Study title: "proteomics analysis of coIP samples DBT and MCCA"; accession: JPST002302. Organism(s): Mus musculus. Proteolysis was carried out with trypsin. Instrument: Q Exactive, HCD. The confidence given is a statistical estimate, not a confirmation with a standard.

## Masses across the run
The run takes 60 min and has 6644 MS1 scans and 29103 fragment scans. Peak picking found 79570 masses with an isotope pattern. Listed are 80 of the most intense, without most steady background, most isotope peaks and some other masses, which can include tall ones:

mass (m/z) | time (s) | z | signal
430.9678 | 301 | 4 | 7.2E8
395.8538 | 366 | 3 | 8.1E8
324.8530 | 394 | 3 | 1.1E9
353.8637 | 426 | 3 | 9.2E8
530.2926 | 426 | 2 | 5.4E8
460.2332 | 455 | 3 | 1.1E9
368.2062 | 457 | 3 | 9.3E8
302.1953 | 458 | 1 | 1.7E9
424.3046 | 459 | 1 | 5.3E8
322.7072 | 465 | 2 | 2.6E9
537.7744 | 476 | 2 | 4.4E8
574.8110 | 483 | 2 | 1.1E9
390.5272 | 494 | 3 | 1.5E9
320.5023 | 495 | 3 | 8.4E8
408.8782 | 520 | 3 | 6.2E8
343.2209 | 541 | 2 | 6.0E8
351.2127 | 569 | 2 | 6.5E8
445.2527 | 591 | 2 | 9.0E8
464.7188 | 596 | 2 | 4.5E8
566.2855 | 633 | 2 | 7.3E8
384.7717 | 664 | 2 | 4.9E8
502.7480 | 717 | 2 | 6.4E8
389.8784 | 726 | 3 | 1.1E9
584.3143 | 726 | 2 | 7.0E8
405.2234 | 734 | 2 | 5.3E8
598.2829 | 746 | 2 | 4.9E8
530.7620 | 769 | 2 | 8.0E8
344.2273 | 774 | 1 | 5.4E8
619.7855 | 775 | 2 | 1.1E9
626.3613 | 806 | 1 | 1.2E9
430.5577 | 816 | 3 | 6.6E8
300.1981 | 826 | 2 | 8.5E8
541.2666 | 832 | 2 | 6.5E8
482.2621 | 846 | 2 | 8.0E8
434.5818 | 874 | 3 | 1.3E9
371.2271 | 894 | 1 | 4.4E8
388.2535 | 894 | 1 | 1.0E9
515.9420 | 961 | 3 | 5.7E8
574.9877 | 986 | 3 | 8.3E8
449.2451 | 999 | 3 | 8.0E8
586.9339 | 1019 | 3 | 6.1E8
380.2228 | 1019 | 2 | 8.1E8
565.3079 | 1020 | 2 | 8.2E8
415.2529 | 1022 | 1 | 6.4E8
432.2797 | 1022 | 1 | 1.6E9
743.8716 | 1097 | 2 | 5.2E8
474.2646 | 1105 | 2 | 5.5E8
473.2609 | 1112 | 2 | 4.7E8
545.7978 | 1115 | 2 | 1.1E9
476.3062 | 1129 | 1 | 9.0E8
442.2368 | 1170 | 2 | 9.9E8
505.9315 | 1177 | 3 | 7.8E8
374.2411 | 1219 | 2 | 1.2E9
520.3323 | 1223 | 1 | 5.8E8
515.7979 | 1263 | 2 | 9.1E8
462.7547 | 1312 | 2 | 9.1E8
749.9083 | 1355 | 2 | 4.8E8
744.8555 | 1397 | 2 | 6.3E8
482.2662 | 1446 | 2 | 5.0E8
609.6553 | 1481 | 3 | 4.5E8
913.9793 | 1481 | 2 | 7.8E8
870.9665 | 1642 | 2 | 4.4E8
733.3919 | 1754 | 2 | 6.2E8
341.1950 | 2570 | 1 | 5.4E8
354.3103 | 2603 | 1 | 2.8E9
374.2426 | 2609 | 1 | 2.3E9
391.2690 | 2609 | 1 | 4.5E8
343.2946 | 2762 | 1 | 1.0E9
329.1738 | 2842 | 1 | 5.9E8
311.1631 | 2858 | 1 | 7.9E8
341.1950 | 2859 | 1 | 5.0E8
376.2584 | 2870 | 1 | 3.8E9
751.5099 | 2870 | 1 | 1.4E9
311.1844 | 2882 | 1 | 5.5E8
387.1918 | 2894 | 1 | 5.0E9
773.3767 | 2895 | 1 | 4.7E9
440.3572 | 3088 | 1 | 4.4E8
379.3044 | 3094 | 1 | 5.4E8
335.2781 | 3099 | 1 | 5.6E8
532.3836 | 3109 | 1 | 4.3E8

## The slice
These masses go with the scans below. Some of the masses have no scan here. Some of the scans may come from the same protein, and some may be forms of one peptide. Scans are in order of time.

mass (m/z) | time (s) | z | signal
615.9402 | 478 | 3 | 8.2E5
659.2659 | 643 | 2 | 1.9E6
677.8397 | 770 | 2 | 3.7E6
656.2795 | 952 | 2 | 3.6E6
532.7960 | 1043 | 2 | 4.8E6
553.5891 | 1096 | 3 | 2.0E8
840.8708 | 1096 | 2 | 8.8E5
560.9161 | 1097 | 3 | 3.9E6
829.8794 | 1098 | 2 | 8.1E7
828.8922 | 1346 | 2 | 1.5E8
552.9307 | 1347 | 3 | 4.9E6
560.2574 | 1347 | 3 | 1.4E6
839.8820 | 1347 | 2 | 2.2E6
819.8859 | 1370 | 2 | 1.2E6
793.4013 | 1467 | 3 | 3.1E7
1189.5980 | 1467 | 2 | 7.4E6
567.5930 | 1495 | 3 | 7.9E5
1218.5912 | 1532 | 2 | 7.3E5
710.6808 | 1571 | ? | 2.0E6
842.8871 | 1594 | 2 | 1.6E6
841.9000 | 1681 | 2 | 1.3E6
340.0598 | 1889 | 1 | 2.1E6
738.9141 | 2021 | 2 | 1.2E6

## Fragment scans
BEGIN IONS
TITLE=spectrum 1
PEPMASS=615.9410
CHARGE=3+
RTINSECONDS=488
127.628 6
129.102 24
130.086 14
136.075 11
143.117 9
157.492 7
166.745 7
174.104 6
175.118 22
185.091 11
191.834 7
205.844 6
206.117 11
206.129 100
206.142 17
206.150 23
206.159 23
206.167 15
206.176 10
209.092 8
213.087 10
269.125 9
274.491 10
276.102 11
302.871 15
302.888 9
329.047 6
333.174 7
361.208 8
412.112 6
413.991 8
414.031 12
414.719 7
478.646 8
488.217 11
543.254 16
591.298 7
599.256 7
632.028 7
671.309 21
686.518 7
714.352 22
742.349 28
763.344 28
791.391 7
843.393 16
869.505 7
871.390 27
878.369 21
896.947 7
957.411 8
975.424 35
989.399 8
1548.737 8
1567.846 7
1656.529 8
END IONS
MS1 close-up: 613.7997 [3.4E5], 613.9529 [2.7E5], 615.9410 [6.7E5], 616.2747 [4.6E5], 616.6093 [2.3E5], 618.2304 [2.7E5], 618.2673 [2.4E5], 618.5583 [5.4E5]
Annotation: 333.17 -> y3 +ADK; 763.34 -> y7; 878.37 -> y8 +D; 975.42 -> y9 +P; 488.22 -> y9++; 543.25 -> b4; 671.31 -> b5 +Q; 742.35 -> b6 +A; 871.39 -> b7 +E; 129.10 -> y1-H2O; 130.09 -> y1-NH3; 957.41 -> y9-H2O; 714.35 -> a6; 843.39 -> a7
Peptide matches: {"QREEQAEPDGTEE[Methyl]ADK": "long shot", "QREEQAEPDGTE[Methyl]EADK": "long shot"}
Protein: Myosin-7 (Myh7, Q91Z83), if the peptide is right

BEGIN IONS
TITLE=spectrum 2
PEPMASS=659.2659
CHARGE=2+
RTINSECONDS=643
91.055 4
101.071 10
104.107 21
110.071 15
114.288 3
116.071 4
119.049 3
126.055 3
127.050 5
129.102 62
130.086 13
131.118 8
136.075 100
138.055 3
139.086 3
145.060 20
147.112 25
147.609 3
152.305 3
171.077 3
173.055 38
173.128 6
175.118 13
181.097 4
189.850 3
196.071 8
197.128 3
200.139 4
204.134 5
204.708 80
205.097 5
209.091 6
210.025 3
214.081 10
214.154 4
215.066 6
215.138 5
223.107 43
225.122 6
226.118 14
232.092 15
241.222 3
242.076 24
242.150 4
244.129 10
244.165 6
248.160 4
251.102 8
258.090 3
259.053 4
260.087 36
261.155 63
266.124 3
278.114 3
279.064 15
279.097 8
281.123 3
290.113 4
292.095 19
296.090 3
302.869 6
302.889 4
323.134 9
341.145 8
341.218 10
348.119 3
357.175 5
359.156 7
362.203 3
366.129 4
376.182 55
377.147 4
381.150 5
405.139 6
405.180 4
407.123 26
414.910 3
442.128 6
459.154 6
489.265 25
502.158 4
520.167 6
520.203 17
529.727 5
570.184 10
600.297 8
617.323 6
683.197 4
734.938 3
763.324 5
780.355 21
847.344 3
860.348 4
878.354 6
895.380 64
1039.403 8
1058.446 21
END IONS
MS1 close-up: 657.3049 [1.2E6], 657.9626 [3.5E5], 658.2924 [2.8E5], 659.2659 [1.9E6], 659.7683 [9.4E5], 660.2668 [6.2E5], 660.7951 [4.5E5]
Annotation: 147.11 -> y1 +K; 261.16 -> y2 +N; 376.18 -> y3 +D; 489.27 -> y4 +I; 617.32 -> y5 +Q; 780.36 -> y6 +M[Dioxidation]; 895.38 -> y7 +D; 1058.45 -> y8 +Y; 529.73 -> y8++; 173.06 -> b2 +DG; 260.09 -> b3 +S; 129.10 -> y1-H2O; 130.09 -> y1-NH3; 244.13 -> y2-NH3; 359.16 -> y3-NH3; 600.30 -> y5-NH3; 763.32 -> y6-NH3; 878.35 -> y7-NH3; 242.08 -> b3-H2O; 405.14 -> b4-H2O; 520.17 -> b5-H2O; 683.20 -> b6-H2O; 145.06 -> a2; 232.09 -> a3; 214.15 -> int QI-CO; 223.11 -> int SY-CO; 242.15 -> int QI; 251.10 -> int SY; 279.06 -> int DM[Dioxidation]; 279.10 -> int YD; 292.10 -> int M[Dioxidation]Q; 348.12 -> int SYD-H2O; 357.18 -> int QID; 366.13 -> int SYD; 405.18 -> int M[Dioxidation]QI; 407.12 -> int DM[Dioxidation]Q; 442.13 -> int YDM[Dioxidation]; 520.20 -> int DM[Dioxidation]QI; 570.18 -> int YDM[Dioxidation]Q; 101.07 -> immonium Q; 136.08 -> immonium Y
Peptide matches: {"DGSYDM[Dioxidation]QIDNK": "very likely"}
Protein: Methylcrotonoyl-CoA carboxylase subunit alpha, mitochondrial (Mccc1, Q99MR8)

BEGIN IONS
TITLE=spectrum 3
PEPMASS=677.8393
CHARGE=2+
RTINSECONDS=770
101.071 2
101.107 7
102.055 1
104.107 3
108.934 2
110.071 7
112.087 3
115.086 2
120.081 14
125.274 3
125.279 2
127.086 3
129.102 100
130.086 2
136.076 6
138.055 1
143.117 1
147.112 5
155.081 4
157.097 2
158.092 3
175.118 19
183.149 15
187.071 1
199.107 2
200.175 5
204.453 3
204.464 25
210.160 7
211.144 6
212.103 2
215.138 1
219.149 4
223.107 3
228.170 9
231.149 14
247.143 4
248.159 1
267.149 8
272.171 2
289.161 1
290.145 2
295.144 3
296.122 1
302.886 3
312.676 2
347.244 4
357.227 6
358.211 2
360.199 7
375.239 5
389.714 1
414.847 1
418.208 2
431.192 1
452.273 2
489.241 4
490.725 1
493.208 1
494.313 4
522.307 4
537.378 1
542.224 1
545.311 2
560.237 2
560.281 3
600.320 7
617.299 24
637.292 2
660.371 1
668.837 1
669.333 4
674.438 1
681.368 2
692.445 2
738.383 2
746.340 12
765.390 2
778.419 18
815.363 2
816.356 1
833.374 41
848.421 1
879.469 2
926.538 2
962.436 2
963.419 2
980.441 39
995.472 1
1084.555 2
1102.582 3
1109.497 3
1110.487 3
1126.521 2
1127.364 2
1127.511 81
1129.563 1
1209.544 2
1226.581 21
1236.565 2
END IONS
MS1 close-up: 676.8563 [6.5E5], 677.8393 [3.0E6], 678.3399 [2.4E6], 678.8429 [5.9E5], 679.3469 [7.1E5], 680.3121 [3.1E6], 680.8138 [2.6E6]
Annotation: 175.12 -> y1 +R; 289.16 -> y2 +N; 360.20 -> y3 +A; 489.24 -> y4 +Q[Deamidated]; 560.28 -> y5 +A; 617.30 -> y6 +G; 746.34 -> y7 +E; 833.37 -> y8 +S; 980.44 -> y9 +F; 490.73 -> y9++; 1127.51 -> y10 +F; 1226.58 -> y11 +V; 228.17 -> b2 +KV; 375.24 -> b3 +F; 522.31 -> b4 +F; 738.38 -> b6 +SE; 158.09 -> y1-NH3; 815.36 -> y8-H2O; 962.44 -> y9-H2O; 963.42 -> y9-NH3; 1109.50 -> y10-H2O; 1110.49 -> y10-NH3; 1209.54 -> y11-NH3; 210.16 -> b2-H2O; 211.14 -> b2-NH3; 357.23 -> b3-H2O; 358.21 -> b3-NH3; 848.42 -> b8-H2O; 101.11 -> a1; 200.18 -> a2; 347.24 -> a3; 494.31 -> a4; 668.84 -> precursor-H2O++; 669.33 -> precursor-NH3++; 187.07 -> int EG; 219.15 -> int VF-CO; 247.14 -> int VF; 267.15 -> int FF-CO; 295.14 -> int FF; 102.06 -> immonium E; 112.09 -> immonium R-NH3; 120.08 -> immonium F
Peptide matches: {"KVFFSEGAQ[Deamidated]ANR": "near certain"}
Protein: Methylcrotonoyl-CoA carboxylase subunit alpha, mitochondrial (Mccc1, Q99MR8)

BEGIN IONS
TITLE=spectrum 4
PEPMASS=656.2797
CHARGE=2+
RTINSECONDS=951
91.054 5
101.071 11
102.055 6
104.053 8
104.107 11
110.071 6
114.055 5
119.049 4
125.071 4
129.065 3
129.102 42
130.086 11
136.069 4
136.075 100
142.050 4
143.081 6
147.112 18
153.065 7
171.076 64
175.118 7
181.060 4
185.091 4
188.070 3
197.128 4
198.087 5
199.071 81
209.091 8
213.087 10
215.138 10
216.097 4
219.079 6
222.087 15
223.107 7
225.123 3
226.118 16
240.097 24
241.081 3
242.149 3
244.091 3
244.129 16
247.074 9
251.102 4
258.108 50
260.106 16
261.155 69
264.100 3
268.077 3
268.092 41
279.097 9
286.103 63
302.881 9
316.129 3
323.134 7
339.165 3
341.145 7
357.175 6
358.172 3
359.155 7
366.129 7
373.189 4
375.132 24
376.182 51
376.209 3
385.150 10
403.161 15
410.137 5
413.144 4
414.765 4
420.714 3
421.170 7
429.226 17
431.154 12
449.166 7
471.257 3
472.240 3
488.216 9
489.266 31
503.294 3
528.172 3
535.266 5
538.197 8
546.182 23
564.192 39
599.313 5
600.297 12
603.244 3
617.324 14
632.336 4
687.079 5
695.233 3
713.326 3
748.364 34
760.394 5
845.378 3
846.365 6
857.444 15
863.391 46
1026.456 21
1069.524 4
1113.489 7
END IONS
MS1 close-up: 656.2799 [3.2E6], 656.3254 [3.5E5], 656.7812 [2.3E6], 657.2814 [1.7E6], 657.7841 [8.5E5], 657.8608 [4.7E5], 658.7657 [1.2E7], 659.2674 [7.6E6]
Compared with scan 2, this peptide measures about 5.97 Da lighter. The peaks in common include scan 2's y1, y2, y3, y4 and y5.
Annotation: 147.11 -> y1 +K; 261.16 -> y2 +N; 376.18 -> y3 +D; 489.27 -> y4 +I; 617.32 -> y5 +Q; 748.36 -> y6 +M; 863.39 -> y7 +D; 1026.46 -> y8 +Y; 1113.49 -> y9 +S; 142.05 -> b1 +[Delta:H(2)C(2)]-D; 199.07 -> b2 +G; 286.10 -> b3 +S; 449.17 -> b4 +Y; 564.19 -> b5 +D; 695.23 -> b6 +M; 129.10 -> y1-H2O; 130.09 -> y1-NH3; 244.13 -> y2-NH3; 358.17 -> y3-H2O; 359.16 -> y3-NH3; 471.26 -> y4-H2O; 472.24 -> y4-NH3; 599.31 -> y5-H2O; 600.30 -> y5-NH3; 845.38 -> y7-H2O; 846.37 -> y7-NH3; 181.06 -> b2-H2O; 268.09 -> b3-H2O; 431.15 -> b4-H2O; 546.18 -> b5-H2O; 114.06 -> a1; 171.08 -> a2; 258.11 -> a3; 421.17 -> a4; 219.08 -> int DM-CO; 223.11 -> int SY-CO; 242.15 -> int QI; 247.07 -> int DM; 251.10 -> int SY; 260.11 -> int MQ; 279.10 -> int YD; 357.18 -> int QID; 366.13 -> int SYD; 373.19 -> int MQI; 375.13 -> int DMQ; 410.14 -> int YDM; 488.22 -> int DMQI; 538.20 -> int YDMQ; 101.07 -> immonium Q; 104.05 -> immonium M; 136.08 -> immonium Y
Peptide matches: {"[Delta:H(2)C(2)]-DGSYDMQIDNK": "very likely"}
Protein: Methylcrotonoyl-CoA carboxylase subunit alpha, mitochondrial (Mccc1, Q99MR8)

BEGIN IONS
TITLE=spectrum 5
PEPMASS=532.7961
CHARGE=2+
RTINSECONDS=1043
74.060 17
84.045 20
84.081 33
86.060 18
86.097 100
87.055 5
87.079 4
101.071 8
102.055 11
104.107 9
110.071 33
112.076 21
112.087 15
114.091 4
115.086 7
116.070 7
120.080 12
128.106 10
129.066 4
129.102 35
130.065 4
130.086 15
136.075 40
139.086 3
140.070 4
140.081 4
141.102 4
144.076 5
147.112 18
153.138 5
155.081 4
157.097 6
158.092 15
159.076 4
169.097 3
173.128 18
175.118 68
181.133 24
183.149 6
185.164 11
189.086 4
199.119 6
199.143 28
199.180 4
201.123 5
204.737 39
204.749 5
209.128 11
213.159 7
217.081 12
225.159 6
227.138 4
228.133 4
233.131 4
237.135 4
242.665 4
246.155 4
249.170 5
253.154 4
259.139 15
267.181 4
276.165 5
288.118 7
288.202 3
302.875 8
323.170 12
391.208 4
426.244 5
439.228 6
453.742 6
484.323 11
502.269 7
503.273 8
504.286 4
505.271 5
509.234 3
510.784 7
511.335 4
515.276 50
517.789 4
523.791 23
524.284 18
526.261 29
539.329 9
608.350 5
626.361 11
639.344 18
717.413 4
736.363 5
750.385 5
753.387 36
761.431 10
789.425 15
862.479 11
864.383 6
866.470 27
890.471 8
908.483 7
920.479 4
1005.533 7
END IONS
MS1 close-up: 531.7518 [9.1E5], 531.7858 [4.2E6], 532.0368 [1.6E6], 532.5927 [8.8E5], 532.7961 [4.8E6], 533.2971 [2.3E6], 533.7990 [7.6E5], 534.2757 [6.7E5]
Annotation: 175.12 -> y1 +R; 276.17 -> y2 +T; 439.23 -> y3 +Y; 526.26 -> y4 +S; 639.34 -> y5 +I; 753.39 -> y6 +N; 866.47 -> y7 +L; 199.12 -> b1 +[Acetyl]-R; 426.24 -> b3 +LN; 539.33 -> b4 +I; 626.36 -> b5 +S; 789.43 -> b6 +Y; 890.47 -> b7 +T; 158.09 -> y1-NH3; 259.14 -> y2-NH3; 509.23 -> y4-NH3; 736.36 -> y6-NH3; 608.35 -> b5-H2O; 511.34 -> a4; 761.43 -> a6; 862.48 -> a7; 523.79 -> precursor-H2O++; 524.28 -> precursor-NH3++; 74.06 -> immonium T; 86.10 -> immonium L/I; 87.06 -> immonium N; 112.09 -> immonium R-NH3; 136.08 -> immonium Y
Peptide matches: {"[Acetyl]-RLNISYTR": "very likely"}
Protein: Methylcrotonoyl-CoA carboxylase subunit alpha, mitochondrial (Mccc1, Q99MR8)

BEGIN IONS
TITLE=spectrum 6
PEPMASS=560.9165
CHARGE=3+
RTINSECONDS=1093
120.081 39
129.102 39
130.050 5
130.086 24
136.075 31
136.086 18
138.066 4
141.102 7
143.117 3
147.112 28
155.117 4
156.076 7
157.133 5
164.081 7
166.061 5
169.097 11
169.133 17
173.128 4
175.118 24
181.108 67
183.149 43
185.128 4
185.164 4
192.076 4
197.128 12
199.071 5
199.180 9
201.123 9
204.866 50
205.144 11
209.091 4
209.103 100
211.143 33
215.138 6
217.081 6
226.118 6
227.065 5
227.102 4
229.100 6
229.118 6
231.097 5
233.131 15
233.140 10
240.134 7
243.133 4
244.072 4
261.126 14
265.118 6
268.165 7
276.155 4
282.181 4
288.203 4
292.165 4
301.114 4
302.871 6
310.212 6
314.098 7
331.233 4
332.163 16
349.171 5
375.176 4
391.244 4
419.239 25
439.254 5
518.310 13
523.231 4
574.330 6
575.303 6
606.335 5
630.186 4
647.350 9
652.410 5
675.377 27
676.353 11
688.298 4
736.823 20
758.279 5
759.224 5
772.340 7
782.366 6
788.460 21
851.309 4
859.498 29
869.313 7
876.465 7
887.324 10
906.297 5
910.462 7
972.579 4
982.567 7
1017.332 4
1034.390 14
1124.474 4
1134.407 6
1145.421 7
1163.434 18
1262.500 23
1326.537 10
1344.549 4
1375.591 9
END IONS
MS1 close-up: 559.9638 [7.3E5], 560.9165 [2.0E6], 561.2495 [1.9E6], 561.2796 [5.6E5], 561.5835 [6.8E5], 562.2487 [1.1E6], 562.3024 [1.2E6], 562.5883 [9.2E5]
Annotation: 147.11 -> y1 +K; 349.17 -> y3 +SD; 758.28 -> y6 +EEE[Cation:Na]; 887.32 -> y7 +E; 1034.39 -> y8 +F; 1163.43 -> y9 +E; 1262.50 -> y10 +V; 1375.59 -> y11 +L; 688.30 -> y11++; 736.82 -> y12++ +P; 772.34 -> y13++ +A; 209.10 -> b2 +HA; 419.24 -> b4 +PL; 518.31 -> b5 +V; 647.35 -> b6 +E; 129.10 -> y1-H2O; 130.09 -> y1-NH3; 869.31 -> y7-H2O; 1145.42 -> y9-H2O; 181.11 -> a2; 391.24 -> a4; 282.18 -> int APL; 310.21 -> int PLV; 439.25 -> int PLVE; 120.08 -> immonium F
Peptide matches: {"HAPLVEFEEEESDK and a sodium ion in place of a proton (+21.982 Da), position not fixed by the fragments": "very likely"}
Protein: Methylcrotonoyl-CoA carboxylase subunit alpha, mitochondrial (Mccc1, Q99MR8)

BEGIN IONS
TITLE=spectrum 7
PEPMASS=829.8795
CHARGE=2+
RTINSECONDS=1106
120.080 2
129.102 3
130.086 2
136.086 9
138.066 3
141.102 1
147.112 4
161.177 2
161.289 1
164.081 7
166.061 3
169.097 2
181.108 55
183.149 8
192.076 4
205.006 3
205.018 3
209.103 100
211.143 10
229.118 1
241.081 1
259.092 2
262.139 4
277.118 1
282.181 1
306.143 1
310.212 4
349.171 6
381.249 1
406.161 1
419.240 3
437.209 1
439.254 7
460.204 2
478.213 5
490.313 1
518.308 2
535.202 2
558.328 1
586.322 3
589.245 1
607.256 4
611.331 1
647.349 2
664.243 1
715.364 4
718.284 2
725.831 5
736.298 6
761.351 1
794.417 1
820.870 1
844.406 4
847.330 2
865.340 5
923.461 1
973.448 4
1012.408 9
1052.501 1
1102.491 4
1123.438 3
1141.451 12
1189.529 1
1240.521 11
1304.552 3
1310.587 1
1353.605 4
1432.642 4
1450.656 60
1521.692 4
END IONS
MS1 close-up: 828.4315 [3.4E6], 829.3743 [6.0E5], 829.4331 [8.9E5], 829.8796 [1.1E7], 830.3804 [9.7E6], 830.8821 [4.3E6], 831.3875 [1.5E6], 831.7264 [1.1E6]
Against scan 6, the neutral mass is about 21.98 Da lighter. Shared peaks include that scan's b2, b4, b5, b6, y1 and y3. Moved by the same mass: scan 6's y6 to 736.30, y7 to 865.34, y8 to 1012.41, y9 to 1141.45, y10 to 1240.52.
Annotation: 147.11 -> y1 +K; 262.14 -> y2 +D; 349.17 -> y3 +S; 478.21 -> y4 +E; 607.26 -> y5 +E; 736.30 -> y6 +E; 865.34 -> y7 +E; 1012.41 -> y8 +F; 1141.45 -> y9 +E; 1240.52 -> y10 +V; 1353.61 -> y11 +L; 1450.66 -> y12 +P; 725.83 -> y12++; 1521.69 -> y13 +A; 761.35 -> y13++; 209.10 -> b2 +HA; 419.24 -> b4 +PL; 518.31 -> b5 +V; 647.35 -> b6 +E; 794.42 -> b7 +F; 923.46 -> b8 +E; 1052.50 -> b9 +E; 1310.59 -> b11 +EE; 129.10 -> y1-H2O; 130.09 -> y1-NH3; 460.20 -> y4-H2O; 589.25 -> y5-H2O; 718.28 -> y6-H2O; 847.33 -> y7-H2O; 1123.44 -> y9-H2O; 1432.64 -> y12-H2O; 181.11 -> a2; 490.31 -> a5; 820.87 -> precursor-H2O++; 141.10 -> int AP-CO; 169.10 -> int AP; 183.15 -> int PL-CO; 211.14 -> int PL; 229.12 -> int VE; 241.08 -> int EE-H2O; 259.09 -> int EE; 277.12 -> int EF; 282.18 -> int APL; 310.21 -> int PLV; 381.25 -> int APLV; 406.16 -> int EFE; 439.25 -> int PLVE; 535.20 -> int EFEE; 586.32 -> int PLVEF; 715.36 -> int PLVEFE; 120.08 -> immonium F
Peptide matches: {"HAPLVEFEEEESDK": "near certain"}
Protein: Methylcrotonoyl-CoA carboxylase subunit alpha, mitochondrial (Mccc1, Q99MR8)

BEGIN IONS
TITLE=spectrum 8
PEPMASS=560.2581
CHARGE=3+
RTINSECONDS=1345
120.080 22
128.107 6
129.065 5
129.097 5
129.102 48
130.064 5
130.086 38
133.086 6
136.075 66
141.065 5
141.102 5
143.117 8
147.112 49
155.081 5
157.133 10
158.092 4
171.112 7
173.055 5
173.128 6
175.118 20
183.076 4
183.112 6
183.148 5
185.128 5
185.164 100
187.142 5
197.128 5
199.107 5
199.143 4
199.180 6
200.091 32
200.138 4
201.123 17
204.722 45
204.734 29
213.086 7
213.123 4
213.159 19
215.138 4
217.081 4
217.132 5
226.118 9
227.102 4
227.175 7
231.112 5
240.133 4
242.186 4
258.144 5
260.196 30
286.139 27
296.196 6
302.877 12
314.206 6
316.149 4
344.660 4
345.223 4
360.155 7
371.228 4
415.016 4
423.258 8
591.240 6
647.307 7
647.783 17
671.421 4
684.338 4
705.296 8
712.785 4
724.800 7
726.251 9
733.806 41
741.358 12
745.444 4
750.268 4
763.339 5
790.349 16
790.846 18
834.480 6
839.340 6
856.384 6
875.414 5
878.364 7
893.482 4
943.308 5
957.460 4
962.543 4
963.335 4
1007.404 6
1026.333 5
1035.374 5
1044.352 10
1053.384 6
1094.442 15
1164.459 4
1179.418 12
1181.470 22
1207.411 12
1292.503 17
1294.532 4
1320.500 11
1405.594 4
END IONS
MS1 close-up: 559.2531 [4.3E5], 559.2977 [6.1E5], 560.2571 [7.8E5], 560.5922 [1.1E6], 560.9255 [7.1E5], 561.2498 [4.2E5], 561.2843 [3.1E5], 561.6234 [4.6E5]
Annotation: 147.11 -> y1 +K; 260.20 -> y2 +L; 423.26 -> y3 +Y; 684.34 -> y5 +C[Carbamidomethyl]T; 741.36 -> y6 +G; 878.36 -> y7 +D[Cation:Na]; 1007.40 -> y8 +E; 1094.44 -> y9 +S; 1181.47 -> y10 +S; 591.24 -> y10++; 647.78 -> y11++ +L; 705.30 -> y12++ +D; 733.81 -> y13++ +G; 790.35 -> y14++ +L; 213.16 -> b2 +VL; 129.10 -> y1-H2O; 130.09 -> y1-NH3; 724.80 -> y13-H2O++; 185.16 -> a2; 242.19 -> a3; 143.12 -> int LG-CO; 171.11 -> int LG; 173.06 -> int GD; 173.13 -> int LS-CO; 183.11 -> int LS-H2O; 201.12 -> int LS; 217.08 -> int SE; 286.14 -> int LGD; 316.15 -> int DLS; 136.08 -> immonium Y; 790.85 -> y14++ 13C
Peptide matches: {"VLGDLSSEDGC[Carbamidomethyl]TYLK, carrying a sodium ion in place of a proton (+21.982 Da) at an undetermined site": "very likely"}
Protein: Methylcrotonoyl-CoA carboxylase subunit alpha, mitochondrial (Mccc1, Q99MR8)

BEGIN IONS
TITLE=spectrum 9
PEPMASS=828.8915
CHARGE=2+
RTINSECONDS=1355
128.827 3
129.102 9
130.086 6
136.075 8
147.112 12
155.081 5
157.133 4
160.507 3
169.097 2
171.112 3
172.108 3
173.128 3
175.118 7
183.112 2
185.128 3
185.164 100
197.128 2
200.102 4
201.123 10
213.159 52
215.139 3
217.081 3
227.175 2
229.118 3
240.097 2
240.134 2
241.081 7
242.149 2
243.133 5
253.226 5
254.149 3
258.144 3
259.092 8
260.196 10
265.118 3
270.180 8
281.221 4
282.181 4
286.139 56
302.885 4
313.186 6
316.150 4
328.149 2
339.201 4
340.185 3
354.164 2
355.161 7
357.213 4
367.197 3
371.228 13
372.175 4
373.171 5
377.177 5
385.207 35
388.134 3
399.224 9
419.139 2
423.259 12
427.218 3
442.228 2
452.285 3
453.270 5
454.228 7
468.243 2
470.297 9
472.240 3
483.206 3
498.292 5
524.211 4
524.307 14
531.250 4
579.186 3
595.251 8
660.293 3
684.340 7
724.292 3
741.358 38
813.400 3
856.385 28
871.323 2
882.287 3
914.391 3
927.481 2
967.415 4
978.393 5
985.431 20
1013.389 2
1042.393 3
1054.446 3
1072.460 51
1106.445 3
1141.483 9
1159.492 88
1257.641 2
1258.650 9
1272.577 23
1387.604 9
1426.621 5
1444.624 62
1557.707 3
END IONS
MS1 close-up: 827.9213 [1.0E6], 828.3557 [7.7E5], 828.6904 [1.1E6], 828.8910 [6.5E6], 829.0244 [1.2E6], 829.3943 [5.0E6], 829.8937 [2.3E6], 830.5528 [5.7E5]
Relative to scan 8, this peptide measures about 21.98 Da lighter. Shared peaks include that scan's b2, y1, y2, y3, y5 and y6. Shifted by that mass: that scan's y7 to 856.39, y8 to 985.43, y9 to 1072.46, y10 to 1159.49.
Annotation: 147.11 -> y1 +K; 260.20 -> y2 +L; 423.26 -> y3 +Y; 524.31 -> y4 +T; 684.34 -> y5 +C[Carbamidomethyl]; 741.36 -> y6 +G; 856.39 -> y7 +D; 985.43 -> y8 +E; 1072.46 -> y9 +S; 1159.49 -> y10 +S; 1272.58 -> y11 +L; 1387.60 -> y12 +D; 1444.62 -> y13 +G; 1557.71 -> y14 +L; 213.16 -> b2 +VL; 270.18 -> b3 +G; 385.21 -> b4 +D; 498.29 -> b5 +L; 129.10 -> y1-H2O; 130.09 -> y1-NH3; 967.42 -> y8-H2O; 1054.45 -> y9-H2O; 1141.48 -> y10-H2O; 1426.62 -> y13-H2O; 367.20 -> b4-H2O; 185.16 -> a2; 357.21 -> a4; 470.30 -> a5; 171.11 -> int LG; 173.13 -> int LS-CO; 183.11 -> int LS-H2O; 201.12 -> int LS; 217.08 -> int SE; 229.12 -> int DL; 265.12 -> int TY; 286.14 -> int LGD; 316.15 -> int DLS; 373.17 -> int GDLS; 399.22 -> int LGDL; 419.14 -> int SSED; 136.08 -> immonium Y
Peptide matches: {"VLGDLSSEDGC[Carbamidomethyl]TYLK": "near certain"}
Protein: Methylcrotonoyl-CoA carboxylase subunit alpha, mitochondrial (Mccc1, Q99MR8)

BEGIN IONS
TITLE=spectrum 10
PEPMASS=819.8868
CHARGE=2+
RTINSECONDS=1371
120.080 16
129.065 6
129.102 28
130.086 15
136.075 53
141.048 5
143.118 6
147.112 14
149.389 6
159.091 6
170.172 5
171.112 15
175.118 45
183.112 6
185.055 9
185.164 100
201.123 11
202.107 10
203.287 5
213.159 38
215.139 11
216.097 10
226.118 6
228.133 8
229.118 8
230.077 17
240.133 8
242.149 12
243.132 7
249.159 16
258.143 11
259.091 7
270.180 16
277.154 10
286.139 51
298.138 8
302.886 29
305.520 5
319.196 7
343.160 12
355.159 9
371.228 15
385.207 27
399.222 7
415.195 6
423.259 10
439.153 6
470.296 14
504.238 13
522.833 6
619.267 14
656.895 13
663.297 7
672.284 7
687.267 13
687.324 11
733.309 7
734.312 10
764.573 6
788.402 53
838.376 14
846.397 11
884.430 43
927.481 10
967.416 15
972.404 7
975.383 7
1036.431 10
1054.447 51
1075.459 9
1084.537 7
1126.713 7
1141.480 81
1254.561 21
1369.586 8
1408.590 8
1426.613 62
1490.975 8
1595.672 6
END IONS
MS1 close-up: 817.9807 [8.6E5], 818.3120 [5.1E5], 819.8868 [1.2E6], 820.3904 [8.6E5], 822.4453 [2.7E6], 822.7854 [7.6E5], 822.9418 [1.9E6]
Relative to scan 9, this peptide measures about 18.01 Da lighter. Recurring here: scan 9's b2, b3, b4, y1 and y3. Shifted by that mass: that scan's y7 to 838.38, y8 to 967.42, y9 to 1054.45, y10 to 1141.48, y11 to 1254.56.
Annotation: 147.11 -> y1 +K; 423.26 -> y3 +YL; 838.38 -> y7; 967.42 -> y8 +E; 1054.45 -> y9 +S; 1141.48 -> y10 +S; 1254.56 -> y11 +L; 1369.59 -> y12 +D; 1426.61 -> y13 +G; 213.16 -> b2 +VL; 270.18 -> b3 +G; 385.21 -> b4 +D; 129.10 -> y1-H2O; 130.09 -> y1-NH3; 1036.43 -> y9-H2O; 619.27 -> y11-NH3++; 1408.59 -> y13-H2O; 185.16 -> a2; 143.12 -> int LG-CO; 171.11 -> int LG; 183.11 -> int LS-H2O; 201.12 -> int LS; 229.12 -> int DL; 249.16 -> int YL-CO; 277.15 -> int YL; 286.14 -> int LGD; 399.22 -> int LGDL; 136.08 -> immonium Y
Peptide matches: {"VLGDLSSED[Dehydrated]GC[Carbamidomethyl]TYLK": "likely", "VLGDLSSEDGC[Carbamidomethyl]T[Dehydrated]YLK": "long shot"}
Protein: Methylcrotonoyl-CoA carboxylase subunit alpha, mitochondrial (Mccc1, Q99MR8)

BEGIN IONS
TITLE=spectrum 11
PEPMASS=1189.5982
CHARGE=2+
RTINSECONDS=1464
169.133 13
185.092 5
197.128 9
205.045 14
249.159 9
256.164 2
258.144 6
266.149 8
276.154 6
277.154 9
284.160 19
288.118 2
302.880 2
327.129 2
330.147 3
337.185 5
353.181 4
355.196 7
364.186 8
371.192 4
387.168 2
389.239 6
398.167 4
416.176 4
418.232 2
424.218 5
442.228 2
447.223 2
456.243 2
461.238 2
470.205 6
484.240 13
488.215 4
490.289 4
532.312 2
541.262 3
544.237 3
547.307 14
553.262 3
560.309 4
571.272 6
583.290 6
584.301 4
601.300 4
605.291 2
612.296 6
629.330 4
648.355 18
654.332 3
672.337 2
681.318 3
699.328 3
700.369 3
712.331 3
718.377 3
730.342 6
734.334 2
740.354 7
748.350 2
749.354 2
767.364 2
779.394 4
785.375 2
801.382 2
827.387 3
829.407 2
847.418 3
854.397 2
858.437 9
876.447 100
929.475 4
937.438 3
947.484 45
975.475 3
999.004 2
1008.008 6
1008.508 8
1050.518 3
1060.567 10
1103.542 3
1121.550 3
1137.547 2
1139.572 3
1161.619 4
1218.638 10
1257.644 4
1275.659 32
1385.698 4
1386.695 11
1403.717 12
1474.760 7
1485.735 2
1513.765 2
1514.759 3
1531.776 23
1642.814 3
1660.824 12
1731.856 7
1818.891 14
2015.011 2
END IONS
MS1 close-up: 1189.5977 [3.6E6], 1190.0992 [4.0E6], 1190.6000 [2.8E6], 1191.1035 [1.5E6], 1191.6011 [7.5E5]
Annotation: 276.15 -> y2 +EK; 389.24 -> y3 +I; 490.29 -> y4 +T; 547.31 -> y5 +G; 648.36 -> y6 +T; 779.39 -> y7 +M; 876.45 -> y8 +P; 947.48 -> y9 +A; 1060.57 -> y10 +I; 1161.62 -> y11 +T; 1218.64 -> y12 +G; 1275.66 -> y13 +G; 1403.72 -> y14 +Q; 1474.76 -> y15 +A; 1531.78 -> y16 +G; 1660.82 -> y17 +E; 1731.86 -> y18 +A; 1818.89 -> y19 +S; 2015.01 -> y21 +PV; 1008.01 -> y21++; 277.15 -> b2 +YL; 364.19 -> b3 +S; 461.24 -> b4 +P; 560.31 -> b5 +V; 718.38 -> b7 +SA; 847.42 -> b8 +E; 975.48 -> b10 +GA; 1103.54 -> b11 +Q; 258.14 -> y2-H2O; 858.44 -> y8-H2O; 929.48 -> y9-H2O; 1257.64 -> y13-H2O; 1385.70 -> y14-H2O; 1386.70 -> y14-NH3; 1513.77 -> y16-H2O; 1514.76 -> y16-NH3; 1642.81 -> y17-H2O; 999.00 -> y21-H2O++; 629.33 -> b6-H2O; 700.37 -> b7-H2O; 829.41 -> b8-H2O; 249.16 -> a2; 532.31 -> a5; 169.13 -> int PV-CO; 185.09 -> int SP; 197.13 -> int PV; 266.15 -> int SPV-H2O; 284.16 -> int SPV; 288.12 -> int SAE; 330.15 -> int PMT; 355.20 -> int PVSA; 371.19 -> int SPVS; 387.17 -> int PMTG; 484.24 -> int PVSAE; 488.22 -> int PMTGT; 541.26 -> int PVSAEG; 601.30 -> int PMTGTI; 1008.51 -> y21++ 13C
Peptide matches: {"YLSPVSAEGAQGGTIAPMTGTIEK": "near certain"}
Protein: Methylcrotonoyl-CoA carboxylase subunit alpha, mitochondrial (Mccc1, Q99MR8)

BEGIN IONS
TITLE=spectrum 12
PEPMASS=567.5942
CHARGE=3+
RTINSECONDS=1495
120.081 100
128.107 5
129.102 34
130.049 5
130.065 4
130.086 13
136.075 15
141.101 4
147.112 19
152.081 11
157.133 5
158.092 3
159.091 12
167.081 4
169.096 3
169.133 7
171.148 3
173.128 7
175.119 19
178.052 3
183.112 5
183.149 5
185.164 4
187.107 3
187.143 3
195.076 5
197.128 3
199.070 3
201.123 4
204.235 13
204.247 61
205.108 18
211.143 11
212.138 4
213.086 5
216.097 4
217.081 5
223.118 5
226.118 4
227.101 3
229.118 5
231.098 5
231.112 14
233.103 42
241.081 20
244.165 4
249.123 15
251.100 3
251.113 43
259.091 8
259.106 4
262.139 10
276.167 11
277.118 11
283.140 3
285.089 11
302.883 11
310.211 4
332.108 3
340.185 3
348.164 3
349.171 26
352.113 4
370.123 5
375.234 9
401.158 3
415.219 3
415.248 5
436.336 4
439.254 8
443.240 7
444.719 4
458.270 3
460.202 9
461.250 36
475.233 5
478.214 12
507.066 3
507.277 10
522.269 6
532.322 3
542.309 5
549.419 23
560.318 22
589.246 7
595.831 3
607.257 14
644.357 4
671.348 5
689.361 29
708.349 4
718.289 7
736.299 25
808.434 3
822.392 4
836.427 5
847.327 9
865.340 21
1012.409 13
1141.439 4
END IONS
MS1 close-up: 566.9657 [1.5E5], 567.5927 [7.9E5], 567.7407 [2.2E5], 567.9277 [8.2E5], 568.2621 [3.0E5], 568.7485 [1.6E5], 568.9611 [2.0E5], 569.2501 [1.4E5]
Relative to scan 7, the neutral mass is about 42.02 Da heavier. Shared peaks include that scan's y1, y2, y3, y4, y5, y6, y7 and y8. Moved by the same mass: scan 7's b2 to 251.11, b4 to 461.25, b5 to 560.32, b6 to 689.36, b7 to 836.43.
Annotation: 147.11 -> y1 +K; 262.14 -> y2 +D; 349.17 -> y3 +S; 478.21 -> y4 +E; 607.26 -> y5 +E; 736.30 -> y6 +E; 865.34 -> y7 +E; 1012.41 -> y8 +F; 251.11 -> b2 +[Acetyl]-HA; 348.16 -> b3 +P; 461.25 -> b4 +L; 560.32 -> b5 +V; 689.36 -> b6 +E; 836.43 -> b7 +F; 129.10 -> y1-H2O; 130.09 -> y1-NH3; 460.20 -> y4-H2O; 231.10 -> y4-NH3++; 589.25 -> y5-H2O; 718.29 -> y6-H2O; 847.33 -> y7-H2O; 233.10 -> b2-H2O; 443.24 -> b4-H2O; 542.31 -> b5-H2O; 671.35 -> b6-H2O; 152.08 -> a1; 223.12 -> a2; 532.32 -> a5; 808.43 -> a7; 141.10 -> int AP-CO; 169.10 -> int AP; 183.15 -> int PL-CO; 199.07 -> int ES-H2O; 201.12 -> int VE-CO; 211.14 -> int PL; 217.08 -> int ES; 229.12 -> int VE; 241.08 -> int EE-H2O; 249.12 -> int EF-CO; 259.09 -> int EE; 259.11 -> int EF-H2O; 277.12 -> int EF; 310.21 -> int PLV; 332.11 -> int ESD; 439.25 -> int PLVE; 120.08 -> immonium F
Peptide matches: {"[Acetyl]-HAPLVEFEEEESDK": "very likely"}
Protein: Methylcrotonoyl-CoA carboxylase subunit alpha, mitochondrial (Mccc1, Q99MR8)

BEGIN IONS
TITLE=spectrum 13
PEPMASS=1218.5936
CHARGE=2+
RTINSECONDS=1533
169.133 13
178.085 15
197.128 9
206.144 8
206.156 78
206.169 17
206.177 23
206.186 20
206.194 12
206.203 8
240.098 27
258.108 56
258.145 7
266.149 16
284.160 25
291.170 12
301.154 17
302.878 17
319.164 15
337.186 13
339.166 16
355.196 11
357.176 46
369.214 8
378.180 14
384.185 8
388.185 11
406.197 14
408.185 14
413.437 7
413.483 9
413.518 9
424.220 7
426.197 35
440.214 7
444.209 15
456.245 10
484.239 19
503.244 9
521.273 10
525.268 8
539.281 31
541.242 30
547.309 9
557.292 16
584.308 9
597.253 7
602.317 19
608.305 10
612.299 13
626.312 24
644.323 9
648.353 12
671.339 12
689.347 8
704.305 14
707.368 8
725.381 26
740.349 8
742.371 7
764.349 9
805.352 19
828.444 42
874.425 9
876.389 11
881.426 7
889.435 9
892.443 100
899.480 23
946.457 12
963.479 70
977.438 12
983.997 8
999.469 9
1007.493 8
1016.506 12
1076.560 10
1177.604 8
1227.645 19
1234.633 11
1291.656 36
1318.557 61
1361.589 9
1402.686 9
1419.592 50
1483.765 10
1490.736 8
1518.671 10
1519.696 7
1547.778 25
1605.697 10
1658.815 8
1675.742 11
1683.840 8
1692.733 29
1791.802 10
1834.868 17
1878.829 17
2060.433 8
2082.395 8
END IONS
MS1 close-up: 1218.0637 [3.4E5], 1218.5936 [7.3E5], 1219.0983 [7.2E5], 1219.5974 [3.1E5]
Annotation: 547.31 -> y5; 648.35 -> y6 +T; 892.44 -> y8 +PM[Oxidation]; 963.48 -> y9 +A; 1076.56 -> y10 +I; 1177.60 -> y11 +T; 1234.63 -> y12 +G; 1291.66 -> y13 +G; 1490.74 -> y15 +AQ; 1547.78 -> y16 +G; 874.43 -> y18++ +AE; 1834.87 -> y19 +S; 319.16 -> b2 +[Acetyl]-YL; 406.20 -> b3 +S; 503.24 -> b4 +P; 602.32 -> b5 +V; 689.35 -> b6 +S; 889.44 -> b8 +AE; 946.46 -> b9 +G; 258.15 -> y2-H2O; 828.44 -> y8-CH4SO; 899.48 -> y9-CH4SO; 1402.69 -> y14-NH3; 1483.77 -> y16-CH4SO; 1658.82 -> y17-H2O; 1683.84 -> y18-CH4SO; 1007.49 -> y21-NH3++; 301.15 -> b2-H2O; 388.19 -> b3-H2O; 584.31 -> b5-H2O; 671.34 -> b6-H2O; 742.37 -> b7-H2O; 999.47 -> b10-H2O; 178.09 -> a1; 291.17 -> a2; 240.10 -> int AEG-H2O; 258.11 -> int AEG; 266.15 -> int SPV-H2O; 284.16 -> int SPV; 355.20 -> int PVSA; 484.24 -> int PVSAE
Peptide matches: {"[Acetyl]-YLSPVSAEGAQGGTIAPM[Oxidation]TGTIEK": "likely", "[Acetyl]-YLSPVSAEGAQGGTIAP[Oxidation]MTGTIEK": "long shot"}
Protein: Methylcrotonoyl-CoA carboxylase subunit alpha, mitochondrial (Mccc1, Q99MR8)

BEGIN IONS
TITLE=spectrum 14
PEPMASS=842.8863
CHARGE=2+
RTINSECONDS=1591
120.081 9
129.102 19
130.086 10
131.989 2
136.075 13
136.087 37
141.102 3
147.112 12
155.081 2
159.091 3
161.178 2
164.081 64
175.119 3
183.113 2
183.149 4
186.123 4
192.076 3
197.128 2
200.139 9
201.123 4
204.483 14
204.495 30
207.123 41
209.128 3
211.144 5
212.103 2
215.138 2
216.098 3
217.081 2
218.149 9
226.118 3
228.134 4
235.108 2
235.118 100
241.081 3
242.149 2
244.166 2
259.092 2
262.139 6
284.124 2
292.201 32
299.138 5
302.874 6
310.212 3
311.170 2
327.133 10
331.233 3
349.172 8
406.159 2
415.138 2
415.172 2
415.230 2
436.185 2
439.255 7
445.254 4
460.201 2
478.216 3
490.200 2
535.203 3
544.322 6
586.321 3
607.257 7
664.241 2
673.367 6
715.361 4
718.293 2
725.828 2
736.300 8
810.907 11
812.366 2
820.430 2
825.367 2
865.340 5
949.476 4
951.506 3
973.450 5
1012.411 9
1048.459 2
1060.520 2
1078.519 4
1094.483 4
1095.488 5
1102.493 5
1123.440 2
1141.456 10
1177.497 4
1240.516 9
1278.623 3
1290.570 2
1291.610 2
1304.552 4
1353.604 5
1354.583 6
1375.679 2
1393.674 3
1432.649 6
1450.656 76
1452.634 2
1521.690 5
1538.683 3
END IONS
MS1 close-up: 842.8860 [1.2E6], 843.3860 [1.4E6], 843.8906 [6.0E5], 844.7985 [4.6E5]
Relative to scan 7, this peptide measures about 26.01 Da heavier. Shared peaks include scan 7's y7, y8, y9, y10, y11, y12, y12++ and y13. Shifted by that mass: that scan's b2 to 235.12, b4 to 445.25, b5 to 544.32, b6 to 673.37, b7 to 820.43.
Annotation: 147.11 -> y1 +K; 262.14 -> y2 +D; 349.17 -> y3 +S; 478.22 -> y4 +E; 607.26 -> y5 +E; 736.30 -> y6 +E; 865.34 -> y7 +E; 1012.41 -> y8 +F; 1141.46 -> y9 +E; 1240.52 -> y10 +V; 1353.60 -> y11 +L; 1450.66 -> y12 +P; 725.83 -> y12++; 1521.69 -> y13 +A; 164.08 -> b1 +[Delta:H(2)C(2)]-H; 235.12 -> b2 +A; 445.25 -> b4 +PL; 544.32 -> b5 +V; 673.37 -> b6 +E; 820.43 -> b7 +F; 949.48 -> b8 +E; 1078.52 -> b9 +E; 129.10 -> y1-H2O; 130.09 -> y1-NH3; 460.20 -> y4-H2O; 718.29 -> y6-H2O; 1123.44 -> y9-H2O; 1432.65 -> y12-H2O; 1060.52 -> b9-H2O; 136.09 -> a1; 207.12 -> a2; 183.15 -> int PL-CO; 211.14 -> int PL; 217.08 -> int ES; 241.08 -> int EE-H2O; 259.09 -> int EE; 310.21 -> int PLV; 406.16 -> int EFE; 439.26 -> int PLVE; 535.20 -> int EFEE; 586.32 -> int PLVEF; 715.36 -> int PLVEFE; 120.08 -> immonium F
Peptide matches: {"[Delta:H(2)C(2)]-HAPLVEFEEEESDK": "very likely"}
Protein: Methylcrotonoyl-CoA carboxylase subunit alpha, mitochondrial (Mccc1, Q99MR8)

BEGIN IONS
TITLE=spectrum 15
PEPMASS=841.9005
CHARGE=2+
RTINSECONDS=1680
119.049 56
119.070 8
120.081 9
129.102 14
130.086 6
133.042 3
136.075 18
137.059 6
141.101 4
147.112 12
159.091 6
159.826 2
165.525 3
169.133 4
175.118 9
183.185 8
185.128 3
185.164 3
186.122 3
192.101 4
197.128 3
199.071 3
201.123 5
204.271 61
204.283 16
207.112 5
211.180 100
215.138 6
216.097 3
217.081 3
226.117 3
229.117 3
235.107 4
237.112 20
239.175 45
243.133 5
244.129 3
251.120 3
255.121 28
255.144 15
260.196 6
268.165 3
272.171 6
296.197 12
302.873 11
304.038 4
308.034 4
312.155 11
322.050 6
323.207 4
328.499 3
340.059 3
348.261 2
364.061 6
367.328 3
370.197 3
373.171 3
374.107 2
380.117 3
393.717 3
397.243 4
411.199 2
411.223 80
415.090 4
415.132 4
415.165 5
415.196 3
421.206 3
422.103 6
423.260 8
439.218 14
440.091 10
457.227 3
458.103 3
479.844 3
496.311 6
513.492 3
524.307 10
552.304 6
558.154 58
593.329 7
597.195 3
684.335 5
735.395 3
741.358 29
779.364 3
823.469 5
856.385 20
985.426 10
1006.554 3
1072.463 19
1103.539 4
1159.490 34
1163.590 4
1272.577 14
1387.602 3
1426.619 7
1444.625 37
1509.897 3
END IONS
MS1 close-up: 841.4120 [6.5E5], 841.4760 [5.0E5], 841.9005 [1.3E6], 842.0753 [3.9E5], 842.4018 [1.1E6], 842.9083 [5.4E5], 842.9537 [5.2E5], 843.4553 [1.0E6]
Against scan 9, the neutral mass is about 26.02 Da heavier. The peaks in common include scan 9's y5, y6, y7, y8, y9, y11, y12 and y13. Moved by the same mass: that scan's b2 to 239.18, b3 to 296.20, b4 to 411.22, b5 to 524.31.
Annotation: 147.11 -> y1 +K; 260.20 -> y2 +L; 423.26 -> y3 +Y; 684.34 -> y5 +C[Carbamidomethyl]T; 741.36 -> y6 +G; 856.39 -> y7 +D; 985.43 -> y8 +E; 1072.46 -> y9 +S; 1272.58 -> y11 +LS; 1387.60 -> y12 +D; 1444.63 -> y13 +G; 779.36 -> y14++ +L; 239.18 -> b2 +[Delta:H(2)C(2)]-VL; 296.20 -> b3 +G; 411.22 -> b4 +D; 524.31 -> b5 +L; 1159.49 -> b11; 129.10 -> y1-H2O; 130.09 -> y1-NH3; 1426.62 -> y13-H2O; 593.33 -> b6-H2O; 211.18 -> a2; 496.31 -> a5; 199.07 -> int SE-H2O; 201.12 -> int LS; 217.08 -> int SE; 229.12 -> int DL; 373.17 -> int GDLS; 133.04 -> immonium C(cam); 136.08 -> immonium Y
Peptide matches: {"[Delta:H(2)C(2)]-VLGDLSSEDGC[Carbamidomethyl]TYLK": "likely"}
Protein: Methylcrotonoyl-CoA carboxylase subunit alpha, mitochondrial (Mccc1, Q99MR8), if the peptide is right

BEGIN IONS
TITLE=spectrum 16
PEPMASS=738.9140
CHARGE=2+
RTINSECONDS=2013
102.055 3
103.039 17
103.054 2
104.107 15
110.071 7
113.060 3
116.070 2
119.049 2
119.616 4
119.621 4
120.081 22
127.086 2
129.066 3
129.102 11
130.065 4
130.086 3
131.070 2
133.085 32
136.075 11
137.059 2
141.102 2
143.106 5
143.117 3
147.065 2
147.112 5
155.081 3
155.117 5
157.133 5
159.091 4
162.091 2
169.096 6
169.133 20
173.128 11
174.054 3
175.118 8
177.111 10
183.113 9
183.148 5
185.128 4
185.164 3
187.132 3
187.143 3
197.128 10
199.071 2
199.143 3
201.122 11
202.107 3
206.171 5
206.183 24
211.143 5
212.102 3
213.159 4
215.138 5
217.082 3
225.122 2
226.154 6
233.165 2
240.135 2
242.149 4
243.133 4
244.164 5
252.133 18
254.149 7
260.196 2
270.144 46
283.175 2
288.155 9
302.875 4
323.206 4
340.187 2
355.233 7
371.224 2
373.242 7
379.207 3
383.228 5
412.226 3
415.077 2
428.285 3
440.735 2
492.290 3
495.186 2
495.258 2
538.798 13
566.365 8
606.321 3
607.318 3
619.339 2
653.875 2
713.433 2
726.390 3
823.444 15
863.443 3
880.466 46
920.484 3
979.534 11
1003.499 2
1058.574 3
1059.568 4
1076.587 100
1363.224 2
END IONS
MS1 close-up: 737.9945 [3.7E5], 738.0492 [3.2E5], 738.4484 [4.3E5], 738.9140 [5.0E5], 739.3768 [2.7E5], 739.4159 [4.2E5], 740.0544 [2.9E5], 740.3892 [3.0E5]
Annotation: 175.12 -> y1 +R; 379.21 -> y3 +GF; 492.29 -> y4 +L; 726.39 -> y6 +SF; 823.44 -> y7 +P; 412.23 -> y7++; 880.47 -> y8 +G; 440.74 -> y8++; 979.53 -> y9 +V; 1076.59 -> y10 +P; 538.80 -> y10++; 201.12 -> b2 +LS; 288.16 -> b3 +S; 863.44 -> y8-NH3; 1058.57 -> y10-H2O; 1059.57 -> y10-NH3; 183.11 -> b2-H2O; 270.14 -> b3-H2O; 383.23 -> b4-H2O; 173.13 -> a2; 127.09 -> int GP-CO; 155.08 -> int GP; 169.13 -> int PV-CO; 183.15 -> int LP-CO; 197.13 -> int PV; 211.14 -> int LP; 254.15 -> int PVG; 120.08 -> immonium F
Peptide matches: {"LSSLPVGPSFLGFR": "near certain"}
Protein: Constitutive coactivator of PPAR-gamma-like protein 2 (Fam120c, Q8C3F2)

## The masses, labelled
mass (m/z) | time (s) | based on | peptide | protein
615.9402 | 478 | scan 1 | QREEQAEPDGTEE[Methyl]ADK (only a guess) | Myh7, if the peptide is right
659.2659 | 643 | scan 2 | DGSYDM[Dioxidation]QIDNK | Mccc1
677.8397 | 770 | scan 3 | KVFFSEGAQ[Deamidated]ANR | Mccc1
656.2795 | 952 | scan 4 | [Delta:H(2)C(2)]-DGSYDMQIDNK | Mccc1
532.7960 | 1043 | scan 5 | [Acetyl]-RLNISYTR | Mccc1
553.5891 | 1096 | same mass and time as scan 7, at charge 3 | HAPLVEFEEEESDK | Mccc1
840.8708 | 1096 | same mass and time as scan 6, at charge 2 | HAPLVEFEEEESDK + a sodium ion in place of a proton (+21.982 Da) (site open) | Mccc1
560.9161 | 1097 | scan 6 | HAPLVEFEEEESDK with a sodium ion in place of a proton (+21.982 Da) (unlocalised) | Mccc1
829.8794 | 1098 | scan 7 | HAPLVEFEEEESDK | Mccc1
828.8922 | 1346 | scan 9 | VLGDLSSEDGC[Carbamidomethyl]TYLK | Mccc1
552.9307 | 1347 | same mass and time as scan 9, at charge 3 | VLGDLSSEDGC[Carbamidomethyl]TYLK | Mccc1
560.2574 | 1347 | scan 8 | VLGDLSSEDGC[Carbamidomethyl]TYLK, carrying a sodium ion in place of a proton (+21.982 Da) at an undetermined site | Mccc1
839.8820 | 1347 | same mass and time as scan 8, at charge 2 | VLGDLSSEDGC[Carbamidomethyl]TYLK with a sodium ion in place of a proton (+21.982 Da) (unlocalised) | Mccc1
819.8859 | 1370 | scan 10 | VLGDLSSED[Dehydrated]GC[Carbamidomethyl]TYLK (site uncertain) | Mccc1
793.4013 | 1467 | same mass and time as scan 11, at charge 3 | YLSPVSAEGAQGGTIAPMTGTIEK | Mccc1
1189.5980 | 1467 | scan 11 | YLSPVSAEGAQGGTIAPMTGTIEK | Mccc1
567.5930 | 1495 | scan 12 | [Acetyl]-HAPLVEFEEEESDK | Mccc1
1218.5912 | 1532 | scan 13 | [Acetyl]-YLSPVSAEGAQGGTIAPM[Oxidation]TGTIEK (site uncertain) | Mccc1
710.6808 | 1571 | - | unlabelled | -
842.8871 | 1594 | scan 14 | [Delta:H(2)C(2)]-HAPLVEFEEEESDK | Mccc1
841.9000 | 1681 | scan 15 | [Delta:H(2)C(2)]-VLGDLSSEDGC[Carbamidomethyl]TYLK (uncertain) | Mccc1, if the peptide is right
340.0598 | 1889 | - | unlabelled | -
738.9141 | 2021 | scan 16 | LSSLPVGPSFLGFR | Fam120c

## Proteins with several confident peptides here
- Scans 2, 3, 4, 5, 6, 7, 8, 9, 10, 11, 12, 13 and 14: 6 peptides of Methylcrotonoyl-CoA carboxylase subunit alpha, mitochondrial (Mccc1, Q99MR8). These scans cover residues 540-547, 567-577, 581-595, 632-655 and 692-717 of its 717 residues. Scan 15 may belong here too.